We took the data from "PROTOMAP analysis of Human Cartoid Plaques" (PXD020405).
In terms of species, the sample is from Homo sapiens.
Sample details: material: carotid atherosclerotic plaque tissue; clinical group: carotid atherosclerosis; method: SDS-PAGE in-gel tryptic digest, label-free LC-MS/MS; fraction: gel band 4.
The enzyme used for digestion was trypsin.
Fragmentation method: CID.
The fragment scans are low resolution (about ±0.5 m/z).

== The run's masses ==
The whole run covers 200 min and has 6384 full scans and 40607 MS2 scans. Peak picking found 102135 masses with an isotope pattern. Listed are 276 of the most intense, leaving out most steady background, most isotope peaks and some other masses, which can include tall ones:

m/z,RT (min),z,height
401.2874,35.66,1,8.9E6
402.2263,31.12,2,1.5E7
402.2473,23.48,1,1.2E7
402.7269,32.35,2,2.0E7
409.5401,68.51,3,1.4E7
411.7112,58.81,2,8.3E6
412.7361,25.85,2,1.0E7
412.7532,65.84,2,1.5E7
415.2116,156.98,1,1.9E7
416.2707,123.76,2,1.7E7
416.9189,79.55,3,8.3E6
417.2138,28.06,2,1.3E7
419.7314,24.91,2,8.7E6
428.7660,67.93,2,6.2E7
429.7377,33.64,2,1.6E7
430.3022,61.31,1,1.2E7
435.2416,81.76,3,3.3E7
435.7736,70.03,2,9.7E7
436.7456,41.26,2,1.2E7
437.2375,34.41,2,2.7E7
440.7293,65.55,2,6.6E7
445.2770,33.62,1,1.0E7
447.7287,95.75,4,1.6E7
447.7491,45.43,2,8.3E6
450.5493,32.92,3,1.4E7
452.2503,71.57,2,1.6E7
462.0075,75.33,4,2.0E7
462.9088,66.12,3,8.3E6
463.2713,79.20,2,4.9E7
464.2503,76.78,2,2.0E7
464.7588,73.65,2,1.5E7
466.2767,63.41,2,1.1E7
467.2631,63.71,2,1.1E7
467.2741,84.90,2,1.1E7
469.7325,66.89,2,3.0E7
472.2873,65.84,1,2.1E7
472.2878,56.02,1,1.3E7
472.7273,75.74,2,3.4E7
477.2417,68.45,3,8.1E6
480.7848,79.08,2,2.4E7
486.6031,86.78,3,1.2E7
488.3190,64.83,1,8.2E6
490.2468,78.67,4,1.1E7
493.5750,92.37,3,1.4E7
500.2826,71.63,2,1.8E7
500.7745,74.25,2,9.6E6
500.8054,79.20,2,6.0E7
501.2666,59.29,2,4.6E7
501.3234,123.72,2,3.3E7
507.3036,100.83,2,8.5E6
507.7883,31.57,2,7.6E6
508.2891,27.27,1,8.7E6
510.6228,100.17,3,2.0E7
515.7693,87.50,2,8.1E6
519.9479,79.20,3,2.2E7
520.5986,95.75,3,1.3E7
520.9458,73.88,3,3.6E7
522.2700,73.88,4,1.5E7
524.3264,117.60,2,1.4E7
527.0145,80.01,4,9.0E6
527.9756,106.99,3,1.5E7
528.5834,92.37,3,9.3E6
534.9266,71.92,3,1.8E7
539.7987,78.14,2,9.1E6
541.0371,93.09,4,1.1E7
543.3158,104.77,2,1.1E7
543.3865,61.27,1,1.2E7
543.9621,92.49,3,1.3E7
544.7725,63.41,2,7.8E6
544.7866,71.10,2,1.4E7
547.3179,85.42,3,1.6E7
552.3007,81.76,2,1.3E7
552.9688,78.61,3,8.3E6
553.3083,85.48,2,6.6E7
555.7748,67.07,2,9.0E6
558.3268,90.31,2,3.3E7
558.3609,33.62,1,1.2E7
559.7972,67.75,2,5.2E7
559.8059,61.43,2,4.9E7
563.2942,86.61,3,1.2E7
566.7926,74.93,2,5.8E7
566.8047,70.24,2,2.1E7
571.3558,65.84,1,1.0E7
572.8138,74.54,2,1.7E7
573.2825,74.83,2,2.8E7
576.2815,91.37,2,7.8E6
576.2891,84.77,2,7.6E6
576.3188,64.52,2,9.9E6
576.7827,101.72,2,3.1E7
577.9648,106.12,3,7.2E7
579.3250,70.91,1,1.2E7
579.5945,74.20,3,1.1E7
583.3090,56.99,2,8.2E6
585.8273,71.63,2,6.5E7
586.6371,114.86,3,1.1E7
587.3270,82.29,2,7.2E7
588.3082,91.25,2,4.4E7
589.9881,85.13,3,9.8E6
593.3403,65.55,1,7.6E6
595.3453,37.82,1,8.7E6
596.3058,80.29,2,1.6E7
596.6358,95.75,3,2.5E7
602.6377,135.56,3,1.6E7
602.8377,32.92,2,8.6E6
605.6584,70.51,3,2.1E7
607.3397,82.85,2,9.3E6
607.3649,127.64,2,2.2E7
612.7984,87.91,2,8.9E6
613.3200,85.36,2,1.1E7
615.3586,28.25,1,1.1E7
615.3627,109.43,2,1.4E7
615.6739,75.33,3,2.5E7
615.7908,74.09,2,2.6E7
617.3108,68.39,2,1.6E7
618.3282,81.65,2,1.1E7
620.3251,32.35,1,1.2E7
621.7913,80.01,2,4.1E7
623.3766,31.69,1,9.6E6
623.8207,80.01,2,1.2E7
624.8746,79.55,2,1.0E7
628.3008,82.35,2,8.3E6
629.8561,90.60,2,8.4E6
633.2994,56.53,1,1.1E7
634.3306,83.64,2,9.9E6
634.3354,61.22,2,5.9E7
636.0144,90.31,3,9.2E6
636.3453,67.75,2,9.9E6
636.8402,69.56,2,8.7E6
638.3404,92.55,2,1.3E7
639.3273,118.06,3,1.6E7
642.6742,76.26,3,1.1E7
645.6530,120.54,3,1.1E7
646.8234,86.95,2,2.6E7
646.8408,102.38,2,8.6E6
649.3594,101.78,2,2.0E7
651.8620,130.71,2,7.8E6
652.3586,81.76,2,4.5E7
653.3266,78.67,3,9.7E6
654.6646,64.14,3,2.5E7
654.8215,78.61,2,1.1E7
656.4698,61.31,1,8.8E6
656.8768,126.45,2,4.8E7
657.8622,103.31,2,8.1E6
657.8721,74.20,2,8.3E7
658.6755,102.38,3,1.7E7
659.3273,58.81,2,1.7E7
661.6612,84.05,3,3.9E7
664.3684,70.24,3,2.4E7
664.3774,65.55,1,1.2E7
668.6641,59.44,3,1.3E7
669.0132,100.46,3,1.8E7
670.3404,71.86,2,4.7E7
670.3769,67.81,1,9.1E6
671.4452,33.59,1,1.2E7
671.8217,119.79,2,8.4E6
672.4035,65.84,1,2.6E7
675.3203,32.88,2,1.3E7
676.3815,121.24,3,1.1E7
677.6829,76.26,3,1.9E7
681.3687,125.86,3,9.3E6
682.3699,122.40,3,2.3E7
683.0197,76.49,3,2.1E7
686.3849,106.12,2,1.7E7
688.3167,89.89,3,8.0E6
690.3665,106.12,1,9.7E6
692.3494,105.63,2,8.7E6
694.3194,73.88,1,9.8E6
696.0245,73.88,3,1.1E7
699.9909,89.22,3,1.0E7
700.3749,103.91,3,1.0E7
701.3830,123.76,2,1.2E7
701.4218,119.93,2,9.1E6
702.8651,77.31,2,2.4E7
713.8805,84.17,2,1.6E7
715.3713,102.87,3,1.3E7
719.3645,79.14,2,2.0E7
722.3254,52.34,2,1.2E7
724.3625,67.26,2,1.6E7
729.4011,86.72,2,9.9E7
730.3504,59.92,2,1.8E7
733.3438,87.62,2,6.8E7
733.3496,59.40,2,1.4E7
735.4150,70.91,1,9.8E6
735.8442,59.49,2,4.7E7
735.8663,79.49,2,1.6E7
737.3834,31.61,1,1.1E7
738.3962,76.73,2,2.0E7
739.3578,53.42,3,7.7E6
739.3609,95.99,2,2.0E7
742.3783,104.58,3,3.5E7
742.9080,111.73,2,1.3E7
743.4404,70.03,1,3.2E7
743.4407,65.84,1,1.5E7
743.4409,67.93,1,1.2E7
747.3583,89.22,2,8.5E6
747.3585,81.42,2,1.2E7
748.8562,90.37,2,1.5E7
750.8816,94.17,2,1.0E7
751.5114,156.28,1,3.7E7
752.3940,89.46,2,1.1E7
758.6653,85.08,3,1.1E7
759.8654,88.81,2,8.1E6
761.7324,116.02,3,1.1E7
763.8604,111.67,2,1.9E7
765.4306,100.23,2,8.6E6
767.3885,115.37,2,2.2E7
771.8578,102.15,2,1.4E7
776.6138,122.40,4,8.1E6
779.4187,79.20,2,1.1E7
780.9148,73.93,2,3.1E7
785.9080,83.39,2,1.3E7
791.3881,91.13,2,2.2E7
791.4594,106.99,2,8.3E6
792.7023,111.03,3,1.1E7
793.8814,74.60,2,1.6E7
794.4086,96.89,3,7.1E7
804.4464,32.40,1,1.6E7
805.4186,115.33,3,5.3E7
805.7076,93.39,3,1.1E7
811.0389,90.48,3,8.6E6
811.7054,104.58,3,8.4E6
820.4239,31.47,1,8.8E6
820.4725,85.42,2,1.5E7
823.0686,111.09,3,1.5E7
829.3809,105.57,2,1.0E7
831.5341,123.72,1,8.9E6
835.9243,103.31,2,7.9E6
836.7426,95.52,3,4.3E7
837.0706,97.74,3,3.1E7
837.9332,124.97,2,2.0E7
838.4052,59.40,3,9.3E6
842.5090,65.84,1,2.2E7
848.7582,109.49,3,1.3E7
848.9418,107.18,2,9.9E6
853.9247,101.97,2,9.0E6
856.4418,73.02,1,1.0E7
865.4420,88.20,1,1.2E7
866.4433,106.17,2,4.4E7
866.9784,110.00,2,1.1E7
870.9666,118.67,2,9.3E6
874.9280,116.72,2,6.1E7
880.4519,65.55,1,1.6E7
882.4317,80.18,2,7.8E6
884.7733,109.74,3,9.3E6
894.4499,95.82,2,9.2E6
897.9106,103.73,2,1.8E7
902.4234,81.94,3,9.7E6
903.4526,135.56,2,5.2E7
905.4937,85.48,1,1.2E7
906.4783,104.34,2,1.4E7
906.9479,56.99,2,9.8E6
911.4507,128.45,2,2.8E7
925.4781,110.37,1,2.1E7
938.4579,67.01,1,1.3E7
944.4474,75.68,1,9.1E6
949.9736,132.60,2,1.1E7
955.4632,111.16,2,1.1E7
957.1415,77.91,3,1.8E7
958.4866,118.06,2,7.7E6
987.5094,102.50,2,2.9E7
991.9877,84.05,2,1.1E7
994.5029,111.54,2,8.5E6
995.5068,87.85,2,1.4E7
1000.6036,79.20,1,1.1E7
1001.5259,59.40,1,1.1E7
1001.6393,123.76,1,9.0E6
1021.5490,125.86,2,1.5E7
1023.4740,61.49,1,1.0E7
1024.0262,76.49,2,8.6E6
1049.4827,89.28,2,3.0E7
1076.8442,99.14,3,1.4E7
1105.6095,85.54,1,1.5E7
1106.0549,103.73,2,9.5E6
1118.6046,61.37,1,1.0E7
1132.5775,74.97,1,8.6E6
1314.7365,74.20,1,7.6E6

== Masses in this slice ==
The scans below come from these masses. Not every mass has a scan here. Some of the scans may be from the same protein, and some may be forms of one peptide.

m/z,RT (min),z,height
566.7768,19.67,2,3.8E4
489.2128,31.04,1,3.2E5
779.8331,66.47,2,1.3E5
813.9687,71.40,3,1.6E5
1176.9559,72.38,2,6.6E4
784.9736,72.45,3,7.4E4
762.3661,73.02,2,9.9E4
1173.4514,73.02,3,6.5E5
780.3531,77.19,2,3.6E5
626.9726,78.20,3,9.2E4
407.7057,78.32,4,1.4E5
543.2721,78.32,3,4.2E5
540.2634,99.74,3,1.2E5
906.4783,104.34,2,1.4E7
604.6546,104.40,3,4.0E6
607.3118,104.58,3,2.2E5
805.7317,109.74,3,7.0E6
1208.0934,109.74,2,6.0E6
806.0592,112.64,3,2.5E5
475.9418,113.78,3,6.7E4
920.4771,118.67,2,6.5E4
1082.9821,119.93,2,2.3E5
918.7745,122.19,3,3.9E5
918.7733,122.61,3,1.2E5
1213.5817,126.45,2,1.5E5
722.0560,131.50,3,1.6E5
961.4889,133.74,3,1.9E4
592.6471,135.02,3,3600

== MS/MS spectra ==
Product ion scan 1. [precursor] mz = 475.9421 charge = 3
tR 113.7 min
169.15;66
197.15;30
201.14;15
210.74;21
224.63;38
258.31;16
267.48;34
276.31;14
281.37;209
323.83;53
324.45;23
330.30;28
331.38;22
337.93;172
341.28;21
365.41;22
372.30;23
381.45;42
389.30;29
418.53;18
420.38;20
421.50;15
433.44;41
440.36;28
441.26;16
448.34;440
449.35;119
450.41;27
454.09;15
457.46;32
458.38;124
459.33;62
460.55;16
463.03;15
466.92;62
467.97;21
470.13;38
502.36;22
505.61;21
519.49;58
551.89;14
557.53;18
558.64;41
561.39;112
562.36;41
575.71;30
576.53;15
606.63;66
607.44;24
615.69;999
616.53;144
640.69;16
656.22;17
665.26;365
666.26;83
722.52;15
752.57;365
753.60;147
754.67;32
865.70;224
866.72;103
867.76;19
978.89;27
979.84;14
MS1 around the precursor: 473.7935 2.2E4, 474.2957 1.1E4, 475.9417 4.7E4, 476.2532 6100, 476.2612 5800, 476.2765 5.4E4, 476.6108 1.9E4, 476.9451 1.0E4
Top hit: TRMILFKM[+15.9949]LTR
Match probability: 0.40
Alternative assignments: TRM[+15.9949]ILFKMLTR, 0.10
Source protein: Serine/threonine-protein kinase RIO1 (RIOK1, Q9BRS2), if the peptide is right
Peak identities (top candidate): 502.36 b4

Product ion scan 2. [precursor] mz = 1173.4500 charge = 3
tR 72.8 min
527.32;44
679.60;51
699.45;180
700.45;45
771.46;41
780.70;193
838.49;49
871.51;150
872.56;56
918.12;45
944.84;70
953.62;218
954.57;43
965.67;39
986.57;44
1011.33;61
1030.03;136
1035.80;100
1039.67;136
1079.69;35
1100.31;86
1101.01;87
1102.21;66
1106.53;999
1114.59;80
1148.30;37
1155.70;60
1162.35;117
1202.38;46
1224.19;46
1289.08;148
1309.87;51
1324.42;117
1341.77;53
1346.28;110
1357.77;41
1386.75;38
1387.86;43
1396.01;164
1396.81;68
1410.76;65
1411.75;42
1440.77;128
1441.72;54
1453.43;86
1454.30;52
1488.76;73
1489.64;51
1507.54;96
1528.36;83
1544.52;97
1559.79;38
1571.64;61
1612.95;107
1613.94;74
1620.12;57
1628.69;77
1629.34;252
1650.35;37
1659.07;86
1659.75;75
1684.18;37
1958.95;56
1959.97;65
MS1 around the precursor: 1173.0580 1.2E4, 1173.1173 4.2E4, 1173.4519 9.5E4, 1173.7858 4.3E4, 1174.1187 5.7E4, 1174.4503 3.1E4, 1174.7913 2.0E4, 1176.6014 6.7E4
Top hit: SNPDQADVDHDFVGDAC[+57.0215]DSDQ[+0.9840]DQDGDGHQDSR
Match probability: 0.60
Alternative assignments: SNPDQADVDHDFVGDAC[+57.0215]DSDQDQ[+0.9840]DGDGHQDSR, 0.20
Source protein: Cartilage oligomeric matrix protein (COMP, P49747)
Peak identities (top candidate): 699.45 y6, 871.51 y8, 986.57 y9, 1114.59 y10, 838.49 y15^2, 1011.33 y18^2, 1289.08 y23^2, 1396.01 y25^2, 1453.43 y26^2, 1035.80 y28^3, 1659.07 y30^2, 1106.53 y30^3, 1079.69 b10, 1341.77 b12, 1440.77 b13, 1612.95 b15, 1958.95 b18, 1324.42 b24^2, 1410.76 b26^2, 1507.54 b28^2, 1571.64 b29^2, 1629.34 b30^2, 1650.35 y30-H2O^2, 872.56 y8 iso1, 1441.72 b13 iso1, 1613.94 b15 iso1, 1959.97 b18 iso1

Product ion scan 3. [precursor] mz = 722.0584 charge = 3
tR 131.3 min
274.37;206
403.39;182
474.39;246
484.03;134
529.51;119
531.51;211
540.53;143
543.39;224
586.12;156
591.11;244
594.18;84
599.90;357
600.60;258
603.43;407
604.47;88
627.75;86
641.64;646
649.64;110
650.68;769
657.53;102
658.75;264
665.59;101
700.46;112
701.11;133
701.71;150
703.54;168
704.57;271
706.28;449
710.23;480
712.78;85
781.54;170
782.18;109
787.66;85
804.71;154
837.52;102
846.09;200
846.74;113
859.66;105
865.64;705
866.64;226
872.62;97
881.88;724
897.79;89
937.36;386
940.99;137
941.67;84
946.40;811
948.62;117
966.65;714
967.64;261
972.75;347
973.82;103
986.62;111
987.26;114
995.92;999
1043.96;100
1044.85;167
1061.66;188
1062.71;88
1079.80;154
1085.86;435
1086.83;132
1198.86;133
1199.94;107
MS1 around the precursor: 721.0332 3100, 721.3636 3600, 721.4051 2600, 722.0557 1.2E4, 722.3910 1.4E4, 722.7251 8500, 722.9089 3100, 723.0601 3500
Top hit: no confident match

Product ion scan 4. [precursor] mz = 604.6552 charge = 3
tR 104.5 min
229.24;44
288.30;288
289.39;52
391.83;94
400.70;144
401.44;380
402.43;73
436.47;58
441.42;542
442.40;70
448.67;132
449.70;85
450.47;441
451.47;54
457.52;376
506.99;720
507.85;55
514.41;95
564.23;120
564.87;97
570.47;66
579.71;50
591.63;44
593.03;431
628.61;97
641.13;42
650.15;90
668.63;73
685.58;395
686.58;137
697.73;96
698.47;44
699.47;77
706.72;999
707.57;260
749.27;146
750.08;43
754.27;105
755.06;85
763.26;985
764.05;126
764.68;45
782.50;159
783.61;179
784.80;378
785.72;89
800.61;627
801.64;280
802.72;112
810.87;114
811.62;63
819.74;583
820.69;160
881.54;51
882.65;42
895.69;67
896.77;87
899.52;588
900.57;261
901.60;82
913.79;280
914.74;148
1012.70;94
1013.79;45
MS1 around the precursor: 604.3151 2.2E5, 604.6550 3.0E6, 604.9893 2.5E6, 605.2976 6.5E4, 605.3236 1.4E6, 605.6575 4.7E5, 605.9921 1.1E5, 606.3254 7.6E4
Top hit: SPEQQETVLDGNLIIR
Match probability: 0.99
Source protein: Inter-alpha-trypsin inhibitor heavy chain H4 (ITIH4, Q14624)
Peak identities: 288.30 y2, 401.44 y3, 514.41 y4, 628.61 y5, 685.58 y6, 800.61 y7, 913.79 y8, 457.52 y8^2, 570.47 b5, 699.47 b6, 899.52 b8, 450.47 b8^2, 593.03 b11^2, 650.15 b12^2, 706.72 b13^2, 763.26 b14^2, 819.74 b15^2, 668.63 y6-NH3, 783.61 y7-NH3, 895.69 y8-H2O, 881.54 b8-H2O, 441.42 b8-H2O^2, 506.99 y9^2 or b9^2, 782.50 b7-H2O or y7-H2O, 1012.70 y9 or b9, 402.43 y3 iso1, 686.58 y6 iso1, 801.64 y7 iso1, 900.57 b8 iso1, 914.74 y8 iso1

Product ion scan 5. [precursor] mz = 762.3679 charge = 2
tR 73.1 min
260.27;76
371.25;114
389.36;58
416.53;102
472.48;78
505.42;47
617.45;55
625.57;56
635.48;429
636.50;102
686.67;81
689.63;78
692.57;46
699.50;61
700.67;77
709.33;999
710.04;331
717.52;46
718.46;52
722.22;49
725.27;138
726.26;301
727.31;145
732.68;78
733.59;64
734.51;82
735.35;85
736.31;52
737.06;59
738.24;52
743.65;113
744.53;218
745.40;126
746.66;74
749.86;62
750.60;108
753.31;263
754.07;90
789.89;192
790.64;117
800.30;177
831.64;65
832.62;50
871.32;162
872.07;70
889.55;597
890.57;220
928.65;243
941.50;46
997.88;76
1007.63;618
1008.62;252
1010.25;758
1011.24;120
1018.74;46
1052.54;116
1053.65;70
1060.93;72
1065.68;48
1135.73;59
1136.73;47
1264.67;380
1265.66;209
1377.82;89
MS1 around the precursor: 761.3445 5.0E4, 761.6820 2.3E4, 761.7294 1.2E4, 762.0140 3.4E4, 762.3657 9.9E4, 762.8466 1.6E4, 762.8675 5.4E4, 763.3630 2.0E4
Top hit: C[+71.0371]TLKPC[+57.0215]DYPDIK
Match probability: 0.70
Source protein: Complement factor H (CFH, P08603), if the peptide is right
Peak identities: 260.27 y2, 472.48 y4, 635.48 y5, 750.60 y6, 1007.63 y8, 1135.73 y9, 389.36 b3, 889.55 b7, 1052.54 b8, 1264.67 b10, 1377.82 b11, 617.45 y5-H2O, 371.25 b3-H2O, 753.31 precursor-H2O^2, 636.50 y5 iso1, 890.57 b7 iso1, 1008.62 y8 iso1, 1053.65 b8 iso1, 1136.73 y9 iso1, 1265.66 b10 iso1

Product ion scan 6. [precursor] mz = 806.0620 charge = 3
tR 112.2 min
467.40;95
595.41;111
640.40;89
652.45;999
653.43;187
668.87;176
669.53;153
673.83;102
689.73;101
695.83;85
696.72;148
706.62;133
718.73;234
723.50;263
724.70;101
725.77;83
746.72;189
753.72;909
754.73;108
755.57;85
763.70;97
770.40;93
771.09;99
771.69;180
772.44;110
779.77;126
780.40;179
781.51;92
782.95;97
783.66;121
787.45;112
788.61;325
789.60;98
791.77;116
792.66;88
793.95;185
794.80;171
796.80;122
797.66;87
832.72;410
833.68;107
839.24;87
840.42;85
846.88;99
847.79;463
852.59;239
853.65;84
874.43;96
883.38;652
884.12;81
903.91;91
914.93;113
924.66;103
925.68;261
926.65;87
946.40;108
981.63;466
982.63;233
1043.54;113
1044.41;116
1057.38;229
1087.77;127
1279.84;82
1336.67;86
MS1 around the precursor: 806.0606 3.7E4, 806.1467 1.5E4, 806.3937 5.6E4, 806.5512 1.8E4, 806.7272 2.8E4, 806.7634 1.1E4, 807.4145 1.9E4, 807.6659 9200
Top hit: QGPVN[+0.9840]LLSDPEQGVEVTGQYER
Match probability: 0.65
Alternative assignments: Q[+0.9840]GPVNLLSDPEQGVEVTGQYER, 0.30
Source protein: Inter-alpha-trypsin inhibitor heavy chain H4 (ITIH4, Q14624)
Peak identities (top candidate): 467.40 y3, 595.41 y4, 652.45 y5, 753.72 y6, 852.59 y7, 981.63 y8, 746.72 y13^2, 847.79 y15^2, 723.50 b7, 925.68 b9, 1279.84 b12, 640.40 b12^2, 718.73 b14^2, 782.95 b15^2, 832.72 b16^2, 883.38 b17^2, 1057.38 b20^2, 653.43 y5 iso1, 724.70 b7 iso1, 754.73 y6 iso1, 853.65 y7 iso1, 926.65 b9 iso1, 982.63 y8 iso1

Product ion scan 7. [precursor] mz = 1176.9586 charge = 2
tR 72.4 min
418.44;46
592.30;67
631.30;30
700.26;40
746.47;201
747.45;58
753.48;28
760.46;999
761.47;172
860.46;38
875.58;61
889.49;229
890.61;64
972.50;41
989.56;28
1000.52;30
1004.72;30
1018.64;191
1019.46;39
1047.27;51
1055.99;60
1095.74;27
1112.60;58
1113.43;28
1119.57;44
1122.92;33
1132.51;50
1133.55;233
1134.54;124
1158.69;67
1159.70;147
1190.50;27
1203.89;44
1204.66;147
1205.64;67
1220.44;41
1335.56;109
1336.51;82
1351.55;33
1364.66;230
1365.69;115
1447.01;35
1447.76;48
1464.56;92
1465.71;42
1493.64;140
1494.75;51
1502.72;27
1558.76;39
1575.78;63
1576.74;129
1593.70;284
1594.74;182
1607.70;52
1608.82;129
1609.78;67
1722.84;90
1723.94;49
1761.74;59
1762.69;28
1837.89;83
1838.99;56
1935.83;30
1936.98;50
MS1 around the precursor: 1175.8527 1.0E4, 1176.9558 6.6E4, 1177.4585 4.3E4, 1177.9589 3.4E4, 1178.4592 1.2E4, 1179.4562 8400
Top hit: LEC[+57.0215]IDNDEC[+57.0215]ADEEPAC[+71.0371]EGGR
Match probability: 0.75
Source protein: Latent-transforming growth factor beta-binding protein 4 (LTBP4, Q8N2S1), if the peptide is right
Peak identities: 418.44 y4, 592.30 y5, 760.46 y7, 889.49 y8, 1018.64 y9, 1133.55 y10, 1204.66 y11, 1364.66 y12, 1493.64 y13, 1608.82 y14, 1722.84 y15, 1837.89 y16, 1055.99 y18^2, 631.30 b5, 860.46 b7, 989.56 b8, 1220.44 b10, 1335.56 b11, 1464.56 b12, 1593.70 b13, 1761.74 b15, 1935.83 b16, 1000.52 y9-H2O, 972.50 b8-NH3, 1132.51 b9-NH3, 1447.76 b12-NH3, 1575.78 b13-H2O, 1576.74 b13-NH3, 761.47 y7 iso1, 890.61 y8 iso1, 1019.46 y9 iso1, 1134.54 y10 iso1, 1205.64 y11 iso1, 1336.51 b11 iso1, 1365.69 y12 iso1, 1465.71 b12 iso1, 1494.75 y13 iso1, 1594.74 b13 iso1, 1609.78 y14 iso1, 1723.94 y15 iso1, 1762.69 b15 iso1, 1838.99 y16 iso1

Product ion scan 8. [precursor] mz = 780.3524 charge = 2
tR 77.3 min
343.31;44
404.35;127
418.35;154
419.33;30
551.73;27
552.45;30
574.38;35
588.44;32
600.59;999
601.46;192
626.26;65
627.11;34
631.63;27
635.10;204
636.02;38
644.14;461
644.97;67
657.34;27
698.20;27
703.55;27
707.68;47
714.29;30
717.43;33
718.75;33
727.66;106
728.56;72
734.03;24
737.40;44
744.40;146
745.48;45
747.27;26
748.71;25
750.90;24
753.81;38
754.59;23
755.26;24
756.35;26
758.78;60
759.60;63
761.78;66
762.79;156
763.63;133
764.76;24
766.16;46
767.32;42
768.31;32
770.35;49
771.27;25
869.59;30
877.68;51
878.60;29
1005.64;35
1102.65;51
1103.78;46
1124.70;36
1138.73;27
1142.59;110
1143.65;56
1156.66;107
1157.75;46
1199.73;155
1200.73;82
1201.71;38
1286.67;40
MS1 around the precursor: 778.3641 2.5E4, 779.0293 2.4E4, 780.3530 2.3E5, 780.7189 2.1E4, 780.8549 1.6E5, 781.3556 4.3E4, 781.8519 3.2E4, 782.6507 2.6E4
Top hit: WSSPPQC[+71.0371]EGLPC[+57.0215]K
Match probability: 0.60
Source protein: Complement factor H (CFH, P08603), if the peptide is right
Peak identities: 404.35 y3, 574.38 y5, 703.55 y6, 1005.64 y8, 1102.65 y9, 1199.73 y10, 600.59 y10^2, 1286.67 y11, 644.14 y11^2, 1156.66 b10, 635.10 y11-H2O^2, 343.31 b3-H2O, 1157.75 b10 iso1, 1200.73 y10 iso1

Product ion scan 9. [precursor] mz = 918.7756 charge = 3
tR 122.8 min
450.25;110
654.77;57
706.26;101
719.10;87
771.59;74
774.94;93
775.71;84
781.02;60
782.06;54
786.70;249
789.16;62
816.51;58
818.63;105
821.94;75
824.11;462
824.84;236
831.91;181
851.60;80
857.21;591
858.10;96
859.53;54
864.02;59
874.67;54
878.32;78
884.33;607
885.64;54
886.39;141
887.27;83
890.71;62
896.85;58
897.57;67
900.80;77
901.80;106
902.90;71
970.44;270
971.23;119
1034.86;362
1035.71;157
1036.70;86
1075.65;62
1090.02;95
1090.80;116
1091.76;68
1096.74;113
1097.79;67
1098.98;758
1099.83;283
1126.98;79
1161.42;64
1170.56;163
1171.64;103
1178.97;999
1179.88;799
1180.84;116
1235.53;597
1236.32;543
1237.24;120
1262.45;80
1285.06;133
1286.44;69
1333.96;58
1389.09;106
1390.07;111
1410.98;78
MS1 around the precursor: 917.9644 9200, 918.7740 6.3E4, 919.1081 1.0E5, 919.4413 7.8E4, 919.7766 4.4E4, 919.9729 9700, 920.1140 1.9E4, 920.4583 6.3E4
Top hit: VSVLC[+57.0215]QENYLIQEGE[+14.0157]EITC[+57.0215]KDGR
Match probability: 0.10
Alternative assignments: VSVLC[+57.0215]QENYLIQEGEE[+14.0157]ITC[+57.0215]KDGR, 0.10; VSVLC[+57.0215]QENYLIQEGEEITC[+57.0215]KD[+14.0157]GR, 0.05; VSVLC[+57.0215]QENYLIQE[+14.0157]GEEITC[+57.0215]KDGR, 0.05
Source protein: Complement factor H (CFH, P08603), if the peptide is right
Peak identities (top candidate): 774.94 y13^2, 970.44 y16^2, 1034.86 y17^2, 1098.98 y18^2, 1178.97 y19^2, 1235.53 y20^2, 824.11 y20^3, 1285.06 y21^2, 857.21 y21^3, 816.51 b7, 789.16 b13^2

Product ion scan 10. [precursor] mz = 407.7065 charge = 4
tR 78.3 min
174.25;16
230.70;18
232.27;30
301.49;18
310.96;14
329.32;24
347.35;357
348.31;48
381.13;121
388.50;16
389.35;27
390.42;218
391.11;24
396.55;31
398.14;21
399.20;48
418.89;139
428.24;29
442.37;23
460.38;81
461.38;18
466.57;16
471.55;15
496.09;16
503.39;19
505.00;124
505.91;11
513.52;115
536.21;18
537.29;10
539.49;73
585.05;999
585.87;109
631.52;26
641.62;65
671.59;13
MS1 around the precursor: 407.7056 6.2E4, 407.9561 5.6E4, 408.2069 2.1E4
Top hit: GKEGWIHTVC[+57.0215]IN[+0.9840]GR
Match probability: 0.85
Source protein: Complement factor H (CFH, P08603)
Peak identities: 232.27 y2, 347.35 y3, 460.38 y4, 505.00 b9^2, 585.05 b10^2, 390.42 b10^3, 641.62 b11^2, 329.32 y3-H2O, 442.37 y4-H2O, 461.38 y4 iso1

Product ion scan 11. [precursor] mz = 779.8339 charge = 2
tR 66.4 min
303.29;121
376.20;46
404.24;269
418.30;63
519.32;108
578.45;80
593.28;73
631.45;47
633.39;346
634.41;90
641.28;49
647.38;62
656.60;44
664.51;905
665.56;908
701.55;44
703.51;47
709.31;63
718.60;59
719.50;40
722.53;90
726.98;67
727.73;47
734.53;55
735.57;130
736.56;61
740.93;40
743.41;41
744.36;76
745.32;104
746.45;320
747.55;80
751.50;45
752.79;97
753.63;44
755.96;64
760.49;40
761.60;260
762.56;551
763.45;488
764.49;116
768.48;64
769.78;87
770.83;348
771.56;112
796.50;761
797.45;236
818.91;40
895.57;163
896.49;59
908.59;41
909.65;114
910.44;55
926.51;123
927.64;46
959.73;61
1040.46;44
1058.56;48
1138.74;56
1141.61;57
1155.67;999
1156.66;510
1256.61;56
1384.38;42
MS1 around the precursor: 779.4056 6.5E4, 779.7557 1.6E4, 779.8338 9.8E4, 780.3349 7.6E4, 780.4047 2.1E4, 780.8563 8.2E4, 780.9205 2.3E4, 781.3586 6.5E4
Top hit: DNC[+71.0371]PYVYNTDQR
Match probability: 0.90
Source protein: Thrombospondin-2 (THBS2, P35442)
Peak identities: 303.29 y2, 418.30 y3, 519.32 y4, 633.39 y5, 796.50 y6, 895.57 y7, 1058.56 y8, 1155.67 y9, 578.45 y9^2, 665.56 y10^2, 722.53 y11^2, 404.24 b3, 664.51 b5, 926.51 b7, 1040.46 b8, 1141.61 b9, 1256.61 b10, 647.38 b5-NH3, 745.32 b6-H2O, 746.45 b6-NH3, 908.59 b7-H2O, 376.20 a3, 770.83 precursor-H2O^2, 634.41 y5 iso1, 747.55 b6-NH3 iso1, 797.45 y6 iso1, 896.49 y7 iso1, 927.64 b7 iso1, 1156.66 y9 iso1

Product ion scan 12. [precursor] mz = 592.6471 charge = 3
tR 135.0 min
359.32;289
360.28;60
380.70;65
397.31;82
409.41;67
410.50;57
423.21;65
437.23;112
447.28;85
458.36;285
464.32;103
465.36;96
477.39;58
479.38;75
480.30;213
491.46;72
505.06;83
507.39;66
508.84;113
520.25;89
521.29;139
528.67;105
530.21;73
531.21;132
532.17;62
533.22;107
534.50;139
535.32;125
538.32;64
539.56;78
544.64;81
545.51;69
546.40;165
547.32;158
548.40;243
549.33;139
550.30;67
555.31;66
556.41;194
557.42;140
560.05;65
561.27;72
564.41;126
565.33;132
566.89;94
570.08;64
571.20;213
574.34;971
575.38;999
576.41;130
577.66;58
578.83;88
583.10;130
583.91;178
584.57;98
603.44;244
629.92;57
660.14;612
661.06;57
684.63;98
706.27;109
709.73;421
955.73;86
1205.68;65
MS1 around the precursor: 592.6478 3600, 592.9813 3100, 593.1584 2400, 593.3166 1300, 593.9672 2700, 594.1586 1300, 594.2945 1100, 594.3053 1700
Top hit: C[+57.0215]LVGE[+14.0157]FVSDALLVPDK
Match probability: 0.35
Source protein: Amyloid-beta precursor protein (APP, P05067), if the peptide is right
Peak identities: 359.32 y3, 458.36 y4, 571.20 y5, 684.63 y6, 479.38 y9^2, 1205.68 b11, 603.44 b11^2, 660.14 b12^2, 709.73 b13^2, 555.31 b5-H2O, 360.28 y3 iso1

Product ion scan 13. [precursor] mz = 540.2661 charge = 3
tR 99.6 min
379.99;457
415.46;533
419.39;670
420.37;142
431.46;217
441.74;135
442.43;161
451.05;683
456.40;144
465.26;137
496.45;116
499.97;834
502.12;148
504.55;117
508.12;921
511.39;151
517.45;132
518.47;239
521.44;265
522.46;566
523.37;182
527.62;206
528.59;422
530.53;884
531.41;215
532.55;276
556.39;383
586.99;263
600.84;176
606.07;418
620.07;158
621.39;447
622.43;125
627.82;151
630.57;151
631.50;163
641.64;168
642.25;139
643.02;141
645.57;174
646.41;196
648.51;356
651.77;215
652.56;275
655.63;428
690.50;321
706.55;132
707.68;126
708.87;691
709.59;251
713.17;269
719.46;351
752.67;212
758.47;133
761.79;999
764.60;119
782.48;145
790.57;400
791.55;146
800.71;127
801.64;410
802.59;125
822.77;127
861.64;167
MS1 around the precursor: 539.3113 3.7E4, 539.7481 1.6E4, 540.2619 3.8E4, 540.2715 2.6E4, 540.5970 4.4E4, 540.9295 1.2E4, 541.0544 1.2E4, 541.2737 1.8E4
Top hit: PPDVPDHAAYHPFR
Match probability: 0.99
Source protein: Inter-alpha-trypsin inhibitor heavy chain H4 (ITIH4, Q14624)
Peak identities: 419.39 y3, 556.39 y4, 719.46 y5, 790.57 y6, 431.46 y7^2, 499.97 y8^2, 606.07 y10^2, 655.63 y11^2, 713.17 y12^2, 761.79 y13^2, 508.12 y13^3, 621.39 b6, 758.47 b7, 379.99 b7^2, 415.46 b8^2, 451.05 b9^2, 532.55 b10^2, 600.84 b11^2, 420.37 y3 iso1, 622.43 b6 iso1, 791.55 y6 iso1

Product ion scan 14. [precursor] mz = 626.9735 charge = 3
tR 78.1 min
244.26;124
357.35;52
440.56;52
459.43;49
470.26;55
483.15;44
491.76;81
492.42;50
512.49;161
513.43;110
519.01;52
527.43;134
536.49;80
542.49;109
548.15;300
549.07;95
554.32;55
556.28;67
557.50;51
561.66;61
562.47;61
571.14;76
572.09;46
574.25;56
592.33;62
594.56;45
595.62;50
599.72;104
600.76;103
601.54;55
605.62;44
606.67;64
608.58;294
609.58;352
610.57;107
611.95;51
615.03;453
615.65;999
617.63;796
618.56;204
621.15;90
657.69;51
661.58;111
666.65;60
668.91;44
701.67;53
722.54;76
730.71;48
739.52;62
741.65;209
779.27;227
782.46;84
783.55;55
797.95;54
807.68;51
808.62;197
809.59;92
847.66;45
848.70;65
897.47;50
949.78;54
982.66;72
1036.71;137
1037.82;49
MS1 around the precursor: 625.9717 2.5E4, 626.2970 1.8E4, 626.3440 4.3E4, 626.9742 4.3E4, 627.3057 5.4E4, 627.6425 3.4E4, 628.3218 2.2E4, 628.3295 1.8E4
Top hit: QEREPVGTC[+71.0371]FLQDGTK
Match probability: 0.90
Source protein: Integrin alpha-V (ITGAV, P06756)
Peak identities: 548.15 y5, 661.58 y6, 808.62 y7, 982.66 y8, 491.76 y8^2, 542.49 y9^2, 571.14 y10^2, 668.91 y12^2, 739.52 b6, 897.47 b8, 536.49 b9^2, 609.58 b10^2, 666.65 b11^2, 730.71 b12^2, 527.43 b9-H2O^2, 549.07 y5 iso1, 809.59 y7 iso1

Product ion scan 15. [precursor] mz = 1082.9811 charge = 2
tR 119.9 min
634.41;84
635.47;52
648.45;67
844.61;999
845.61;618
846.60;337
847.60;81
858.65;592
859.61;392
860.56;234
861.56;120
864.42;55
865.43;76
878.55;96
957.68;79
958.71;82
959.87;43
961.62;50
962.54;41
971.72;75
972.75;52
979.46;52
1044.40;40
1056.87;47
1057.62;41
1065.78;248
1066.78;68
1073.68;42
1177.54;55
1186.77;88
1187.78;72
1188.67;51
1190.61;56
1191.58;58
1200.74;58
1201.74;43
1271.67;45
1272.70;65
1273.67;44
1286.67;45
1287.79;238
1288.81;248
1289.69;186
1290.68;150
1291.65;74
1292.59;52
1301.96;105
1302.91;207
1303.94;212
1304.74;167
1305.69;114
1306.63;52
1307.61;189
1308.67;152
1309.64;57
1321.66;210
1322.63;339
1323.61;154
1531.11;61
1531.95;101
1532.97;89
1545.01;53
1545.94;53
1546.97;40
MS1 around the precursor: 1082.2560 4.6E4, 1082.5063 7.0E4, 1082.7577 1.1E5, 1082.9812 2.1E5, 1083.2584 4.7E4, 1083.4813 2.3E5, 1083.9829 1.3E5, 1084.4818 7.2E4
Top hit: unassigned

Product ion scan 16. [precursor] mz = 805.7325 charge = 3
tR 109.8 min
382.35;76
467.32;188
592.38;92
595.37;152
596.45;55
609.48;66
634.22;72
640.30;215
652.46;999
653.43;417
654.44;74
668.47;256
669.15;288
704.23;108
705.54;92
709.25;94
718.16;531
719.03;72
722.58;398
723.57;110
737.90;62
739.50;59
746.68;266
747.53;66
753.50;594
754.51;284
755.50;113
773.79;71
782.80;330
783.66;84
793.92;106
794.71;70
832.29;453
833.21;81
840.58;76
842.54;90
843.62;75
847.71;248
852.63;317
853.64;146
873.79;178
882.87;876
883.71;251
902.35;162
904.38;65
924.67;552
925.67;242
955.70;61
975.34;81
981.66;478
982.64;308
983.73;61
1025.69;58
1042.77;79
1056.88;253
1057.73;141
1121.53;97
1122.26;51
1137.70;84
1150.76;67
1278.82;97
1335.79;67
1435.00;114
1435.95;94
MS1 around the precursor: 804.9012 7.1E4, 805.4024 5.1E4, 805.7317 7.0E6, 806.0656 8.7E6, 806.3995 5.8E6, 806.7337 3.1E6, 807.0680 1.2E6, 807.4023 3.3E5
Top hit: QGPVNLLSDPEQGVEVTGQYER
Match probability: 0.99
Source protein: Inter-alpha-trypsin inhibitor heavy chain H4 (ITIH4, Q14624)
Peak identities: 467.32 y3, 595.37 y4, 652.46 y5, 753.50 y6, 852.63 y7, 981.66 y8, 1137.70 y10, 746.68 y13^2, 847.71 y15^2, 904.38 y16^2, 382.35 b4, 609.48 b6, 722.58 b7, 924.67 b9, 1150.76 b11, 1278.82 b12, 640.30 b12^2, 1335.79 b13, 668.47 b13^2, 1435.00 b14, 718.16 b14^2, 782.80 b15^2, 832.29 b16^2, 882.87 b17^2, 975.34 b19^2, 1056.88 b20^2, 1121.53 b21^2, 592.38 b6-NH3, 705.54 b7-NH3, 709.25 b14-H2O^2, 873.79 b17-H2O^2, 902.35 b18-H2O^2, 596.45 y4 iso1, 653.43 y5 iso1, 723.57 b7 iso1, 754.51 y6 iso1, 853.64 y7 iso1, 925.67 b9 iso1, 982.64 y8 iso1, 1435.95 b14 iso1

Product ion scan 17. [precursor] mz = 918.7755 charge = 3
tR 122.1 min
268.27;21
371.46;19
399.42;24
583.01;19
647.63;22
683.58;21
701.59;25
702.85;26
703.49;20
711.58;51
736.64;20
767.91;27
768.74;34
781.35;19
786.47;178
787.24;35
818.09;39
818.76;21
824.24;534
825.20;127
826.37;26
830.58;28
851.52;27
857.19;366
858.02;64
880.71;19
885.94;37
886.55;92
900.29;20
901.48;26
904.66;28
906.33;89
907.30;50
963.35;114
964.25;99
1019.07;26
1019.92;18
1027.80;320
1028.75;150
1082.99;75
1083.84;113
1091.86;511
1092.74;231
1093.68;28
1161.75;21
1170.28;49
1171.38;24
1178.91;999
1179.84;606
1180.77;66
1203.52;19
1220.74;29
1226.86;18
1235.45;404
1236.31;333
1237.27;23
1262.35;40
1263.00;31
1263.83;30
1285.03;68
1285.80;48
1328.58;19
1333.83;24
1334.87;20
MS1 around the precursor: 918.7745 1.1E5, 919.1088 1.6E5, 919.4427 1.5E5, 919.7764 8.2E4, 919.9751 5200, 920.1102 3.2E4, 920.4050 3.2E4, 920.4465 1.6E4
Top hit: VSVLC[+71.0371]QENYLIQEGEEITC[+57.0215]KDGR
Match probability: 0.90
Source protein: Complement factor H (CFH, P08603)
Peak identities: 647.63 y11^2, 711.58 y12^2, 767.91 y13^2, 906.33 y15^2, 963.35 y16^2, 1027.80 y17^2, 1091.86 y18^2, 1178.91 y19^2, 1235.45 y20^2, 857.19 y21^3, 399.42 b4, 830.58 b7, 1220.74 b10, 1333.83 b11, 1262.35 b21^2, 824.24 y14^2 or b14^2, 1334.87 b11 iso1

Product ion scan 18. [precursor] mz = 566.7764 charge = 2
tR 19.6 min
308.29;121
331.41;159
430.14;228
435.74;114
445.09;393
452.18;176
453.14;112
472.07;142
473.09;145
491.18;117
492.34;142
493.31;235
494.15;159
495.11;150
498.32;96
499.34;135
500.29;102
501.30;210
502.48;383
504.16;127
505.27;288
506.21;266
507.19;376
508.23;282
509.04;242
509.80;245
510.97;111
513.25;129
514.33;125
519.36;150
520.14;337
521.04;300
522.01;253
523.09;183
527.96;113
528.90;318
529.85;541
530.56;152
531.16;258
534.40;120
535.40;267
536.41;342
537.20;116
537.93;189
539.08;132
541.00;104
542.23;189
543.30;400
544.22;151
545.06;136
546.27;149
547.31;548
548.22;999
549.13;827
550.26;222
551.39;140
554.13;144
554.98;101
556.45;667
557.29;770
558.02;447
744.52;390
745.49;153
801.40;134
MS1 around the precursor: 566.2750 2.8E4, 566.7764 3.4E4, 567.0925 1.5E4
Top hit: QC[+57.0215]VNHYRR
Match probability: 0.90
Source protein: Lysine-specific demethylase 5A (KDM5A, P29375)
Peak identities: 331.41 y2, 558.02 precursor-H2O^2

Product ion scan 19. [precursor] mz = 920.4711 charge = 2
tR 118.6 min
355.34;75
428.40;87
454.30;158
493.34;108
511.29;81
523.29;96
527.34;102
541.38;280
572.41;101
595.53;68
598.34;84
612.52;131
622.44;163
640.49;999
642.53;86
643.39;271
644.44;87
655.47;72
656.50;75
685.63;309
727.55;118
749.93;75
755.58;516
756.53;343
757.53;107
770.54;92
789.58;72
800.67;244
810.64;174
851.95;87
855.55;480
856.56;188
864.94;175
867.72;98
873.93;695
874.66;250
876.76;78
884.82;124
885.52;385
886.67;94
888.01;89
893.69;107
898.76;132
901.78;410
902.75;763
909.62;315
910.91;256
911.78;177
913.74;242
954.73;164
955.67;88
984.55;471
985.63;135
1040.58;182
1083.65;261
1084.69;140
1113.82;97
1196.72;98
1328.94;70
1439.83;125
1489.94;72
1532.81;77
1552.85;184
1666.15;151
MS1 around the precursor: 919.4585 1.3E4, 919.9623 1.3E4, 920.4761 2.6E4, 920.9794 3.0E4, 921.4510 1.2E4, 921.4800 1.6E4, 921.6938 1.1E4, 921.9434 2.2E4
Relative to scan 4, the neutral mass is about 27.98 Da heavier. Recurring here: scan 4's y6, y7 and y8. Shifted by that mass: that scan's b5 to 598.34, b6 to 727.55.
Top hit: [+27.9949]-SPEQQETVLDGNLIIR
Match probability: 0.85
Source protein: Inter-alpha-trypsin inhibitor heavy chain H4 (ITIH4, Q14624)
Peak identities: 685.63 y6, 800.67 y7, 913.74 y8, 1113.82 y10, 749.93 y13^2, 598.34 b5, 727.55 b6, 1040.58 b9, 1439.83 b13, 1552.85 b14, 909.62 b8-H2O

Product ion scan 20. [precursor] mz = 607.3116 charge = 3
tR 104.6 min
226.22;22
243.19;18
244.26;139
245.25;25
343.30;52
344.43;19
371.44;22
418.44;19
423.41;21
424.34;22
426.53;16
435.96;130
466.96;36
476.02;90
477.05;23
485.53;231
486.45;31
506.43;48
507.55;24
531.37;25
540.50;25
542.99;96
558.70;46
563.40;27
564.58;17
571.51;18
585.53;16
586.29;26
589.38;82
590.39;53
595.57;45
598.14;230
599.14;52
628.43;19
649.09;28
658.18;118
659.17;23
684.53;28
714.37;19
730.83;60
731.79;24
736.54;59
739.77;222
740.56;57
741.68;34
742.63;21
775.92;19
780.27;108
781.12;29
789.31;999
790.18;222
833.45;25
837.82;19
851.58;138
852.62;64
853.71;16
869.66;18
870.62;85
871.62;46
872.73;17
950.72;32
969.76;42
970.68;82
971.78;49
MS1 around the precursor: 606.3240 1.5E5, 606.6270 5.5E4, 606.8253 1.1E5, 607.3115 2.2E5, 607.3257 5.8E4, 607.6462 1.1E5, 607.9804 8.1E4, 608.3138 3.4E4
Top hit: not identified

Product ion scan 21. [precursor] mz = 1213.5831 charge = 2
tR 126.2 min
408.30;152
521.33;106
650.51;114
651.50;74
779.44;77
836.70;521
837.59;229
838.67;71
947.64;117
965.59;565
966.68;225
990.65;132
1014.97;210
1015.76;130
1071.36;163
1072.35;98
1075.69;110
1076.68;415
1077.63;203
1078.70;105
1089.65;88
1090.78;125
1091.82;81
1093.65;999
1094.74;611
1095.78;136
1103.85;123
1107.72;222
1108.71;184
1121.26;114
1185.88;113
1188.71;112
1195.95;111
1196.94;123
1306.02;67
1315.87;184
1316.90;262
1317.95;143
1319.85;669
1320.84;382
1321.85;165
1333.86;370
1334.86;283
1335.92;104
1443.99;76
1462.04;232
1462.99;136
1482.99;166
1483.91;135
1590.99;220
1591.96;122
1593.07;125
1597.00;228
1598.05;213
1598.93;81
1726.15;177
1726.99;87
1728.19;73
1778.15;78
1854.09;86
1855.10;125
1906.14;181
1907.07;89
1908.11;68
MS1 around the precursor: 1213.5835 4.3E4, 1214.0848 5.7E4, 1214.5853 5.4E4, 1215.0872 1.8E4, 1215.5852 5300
Top hit: VSVLC[+71.0371]QENYLIQEGEEITC[+57.0215]K
Match probability: 0.70
Source protein: Complement factor H (CFH, P08603), if the peptide is right
Peak identities: 408.30 y3, 650.51 y5, 779.44 y6, 836.70 y7, 965.59 y8, 1093.65 y9, 1319.85 y11, 1482.99 y12, 1597.00 y13, 1726.15 y14, 1854.09 y15, 1071.36 y17^2, 1107.72 b9, 1333.86 b11, 1462.04 b12, 1590.99 b13, 1906.14 b16, 947.64 y8-H2O, 1075.69 y9-H2O, 1076.68 y9-NH3, 1188.71 y10-H2O, 1089.65 b9-H2O, 1090.78 b9-NH3, 1315.87 b11-H2O, 1316.90 b11-NH3, 1443.99 b12-H2O, 1306.02 a11, 837.59 y7 iso1, 966.68 y8 iso1, 1077.63 y9-NH3 iso1, 1091.82 b9-NH3 iso1, 1094.74 y9 iso1, 1108.71 b9 iso1, 1317.95 b11-NH3 iso1, 1320.84 y11 iso1, 1334.86 b11 iso1, 1462.99 b12 iso1, 1483.91 y12 iso1, 1591.96 b13 iso1, 1598.05 y13 iso1, 1726.99 y14 iso1, 1907.07 b16 iso1

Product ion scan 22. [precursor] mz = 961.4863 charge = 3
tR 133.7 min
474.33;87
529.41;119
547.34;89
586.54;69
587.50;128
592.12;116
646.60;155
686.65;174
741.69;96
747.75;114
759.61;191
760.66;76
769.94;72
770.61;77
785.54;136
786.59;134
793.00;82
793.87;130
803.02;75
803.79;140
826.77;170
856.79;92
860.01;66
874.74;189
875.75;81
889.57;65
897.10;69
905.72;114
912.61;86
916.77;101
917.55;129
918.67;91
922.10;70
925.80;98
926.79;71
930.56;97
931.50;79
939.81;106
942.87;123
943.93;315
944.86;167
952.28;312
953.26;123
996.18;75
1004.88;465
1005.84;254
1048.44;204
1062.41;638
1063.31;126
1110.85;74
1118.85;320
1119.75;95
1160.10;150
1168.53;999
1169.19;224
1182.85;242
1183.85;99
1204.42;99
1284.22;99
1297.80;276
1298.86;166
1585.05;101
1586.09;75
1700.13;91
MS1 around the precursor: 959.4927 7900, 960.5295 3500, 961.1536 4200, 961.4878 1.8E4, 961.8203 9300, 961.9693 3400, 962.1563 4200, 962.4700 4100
Top hit: AFQTVVLDPEGDAQIDPN[+0.9840]WVVLNQGR
Match probability: 0.50
Alternative assignments: AFQTVVLDPEGDAQIDPNWVVLNQGR at M+1, 0.30; AFQTVVLDPEGDAQ[+0.9840]IDPNWVVLNQGR, 0.05
Source protein: Cartilage oligomeric matrix protein (COMP, P49747)
Peak identities (top candidate): 474.33 y4, 587.50 y5, 686.65 y6, 785.54 y7, 770.61 y13^2, 1004.88 y18^2, 1062.41 y19^2, 1118.85 y20^2, 1168.53 y21^2, 547.34 b5, 646.60 b6, 759.61 b7, 874.74 b8, 1585.05 b15, 793.00 b15^2, 1700.13 b16, 996.18 y18-H2O^2, 529.41 b5-H2O, 741.69 b7-H2O, 856.79 b8-H2O, 760.66 b7 iso1, 875.75 b8 iso1, 1586.09 b15 iso1

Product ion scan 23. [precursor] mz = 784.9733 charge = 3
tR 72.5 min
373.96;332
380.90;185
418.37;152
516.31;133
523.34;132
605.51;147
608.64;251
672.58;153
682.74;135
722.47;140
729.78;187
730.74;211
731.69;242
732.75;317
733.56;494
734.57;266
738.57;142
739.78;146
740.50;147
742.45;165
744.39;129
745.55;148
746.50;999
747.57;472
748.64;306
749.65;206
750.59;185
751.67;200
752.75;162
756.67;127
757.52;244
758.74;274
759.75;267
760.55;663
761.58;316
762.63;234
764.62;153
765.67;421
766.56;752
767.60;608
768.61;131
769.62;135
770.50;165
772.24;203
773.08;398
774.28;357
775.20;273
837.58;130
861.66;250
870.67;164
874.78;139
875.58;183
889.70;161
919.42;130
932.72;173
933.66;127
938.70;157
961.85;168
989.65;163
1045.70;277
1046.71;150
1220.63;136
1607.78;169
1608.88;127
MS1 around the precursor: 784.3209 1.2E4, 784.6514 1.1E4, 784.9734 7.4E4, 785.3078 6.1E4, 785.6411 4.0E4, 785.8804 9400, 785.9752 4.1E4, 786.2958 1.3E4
Top hit: no confident match

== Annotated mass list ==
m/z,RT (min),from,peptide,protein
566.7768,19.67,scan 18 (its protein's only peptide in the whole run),QC[+57.0215]VNHYRR,KDM5A (rests on one peptide)
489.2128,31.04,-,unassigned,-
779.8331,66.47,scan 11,DNC[+71.0371]PYVYNTDQR,THBS2
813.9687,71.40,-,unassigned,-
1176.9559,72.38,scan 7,LEC[+57.0215]IDNDEC[+57.0215]ADEEPAC[+71.0371]EGGR (uncertain),"LTBP4, if the peptide is right"
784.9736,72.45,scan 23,unassigned,-
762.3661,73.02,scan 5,C[+71.0371]TLKPC[+57.0215]DYPDIK (uncertain),"CFH, if the peptide is right"
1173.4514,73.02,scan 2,SNPDQADVDHDFVGDAC[+57.0215]DSDQ[+0.9840]DQDGDGHQDSR (site uncertain),COMP
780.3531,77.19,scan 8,WSSPPQC[+71.0371]EGLPC[+57.0215]K (uncertain),"CFH, if the peptide is right"
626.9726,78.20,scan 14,QEREPVGTC[+71.0371]FLQDGTK,ITGAV
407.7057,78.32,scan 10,GKEGWIHTVC[+57.0215]IN[+0.9840]GR,CFH
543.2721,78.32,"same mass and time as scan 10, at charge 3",GKEGWIHTVC[+57.0215]IN[+0.9840]GR,CFH
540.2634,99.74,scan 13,PPDVPDHAAYHPFR,ITIH4
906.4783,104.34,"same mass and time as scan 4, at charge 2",SPEQQETVLDGNLIIR,ITIH4
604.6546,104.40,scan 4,SPEQQETVLDGNLIIR,ITIH4
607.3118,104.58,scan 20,unassigned,-
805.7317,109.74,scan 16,QGPVNLLSDPEQGVEVTGQYER,ITIH4
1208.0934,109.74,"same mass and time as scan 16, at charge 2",QGPVNLLSDPEQGVEVTGQYER,ITIH4
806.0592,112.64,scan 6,QGPVN[+0.9840]LLSDPEQGVEVTGQYER (site uncertain),ITIH4
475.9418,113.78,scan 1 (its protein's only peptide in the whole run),TRMILFKM[+15.9949]LTR (only a guess),"RIOK1, if the peptide is right (rests on one peptide)"
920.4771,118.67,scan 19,[+27.9949]-SPEQQETVLDGNLIIR,ITIH4
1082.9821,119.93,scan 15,unassigned,-
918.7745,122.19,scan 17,VSVLC[+71.0371]QENYLIQEGEEITC[+57.0215]KDGR,CFH
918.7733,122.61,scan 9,VSVLC[+57.0215]QENYLIQEGE[+14.0157]EITC[+57.0215]KDGR (only a guess),"CFH, if the peptide is right"
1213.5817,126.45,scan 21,VSVLC[+71.0371]QENYLIQEGEEITC[+57.0215]K (uncertain),"CFH, if the peptide is right"
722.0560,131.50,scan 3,unassigned,-
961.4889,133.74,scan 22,AFQTVVLDPEGDAQIDPN[+0.9840]WVVLNQGR (modification uncertain),COMP
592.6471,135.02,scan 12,C[+57.0215]LVGE[+14.0157]FVSDALLVPDK (only a guess),"APP, if the peptide is right"

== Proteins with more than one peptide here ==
- Scans 2 and 22: 2 peptides of Cartilage oligomeric matrix protein (COMP, P49747). These scans cover residues 414-445 and 533-558 of its 757 residues.
- Scans 4, 6, 13, 16 and 19: 3 peptides of Inter-alpha-trypsin inhibitor heavy chain H4 (ITIH4, Q14624). These scans cover residues 225-240, 675-688 and 754-775 of its 930 residues.
- Scans 10 and 17: 2 peptides of Complement factor H (CFH, P08603). These scans cover residues 783-796 and 835-857 of its 1231 residues. Scans 5, 8, 9 and 21 may belong here too.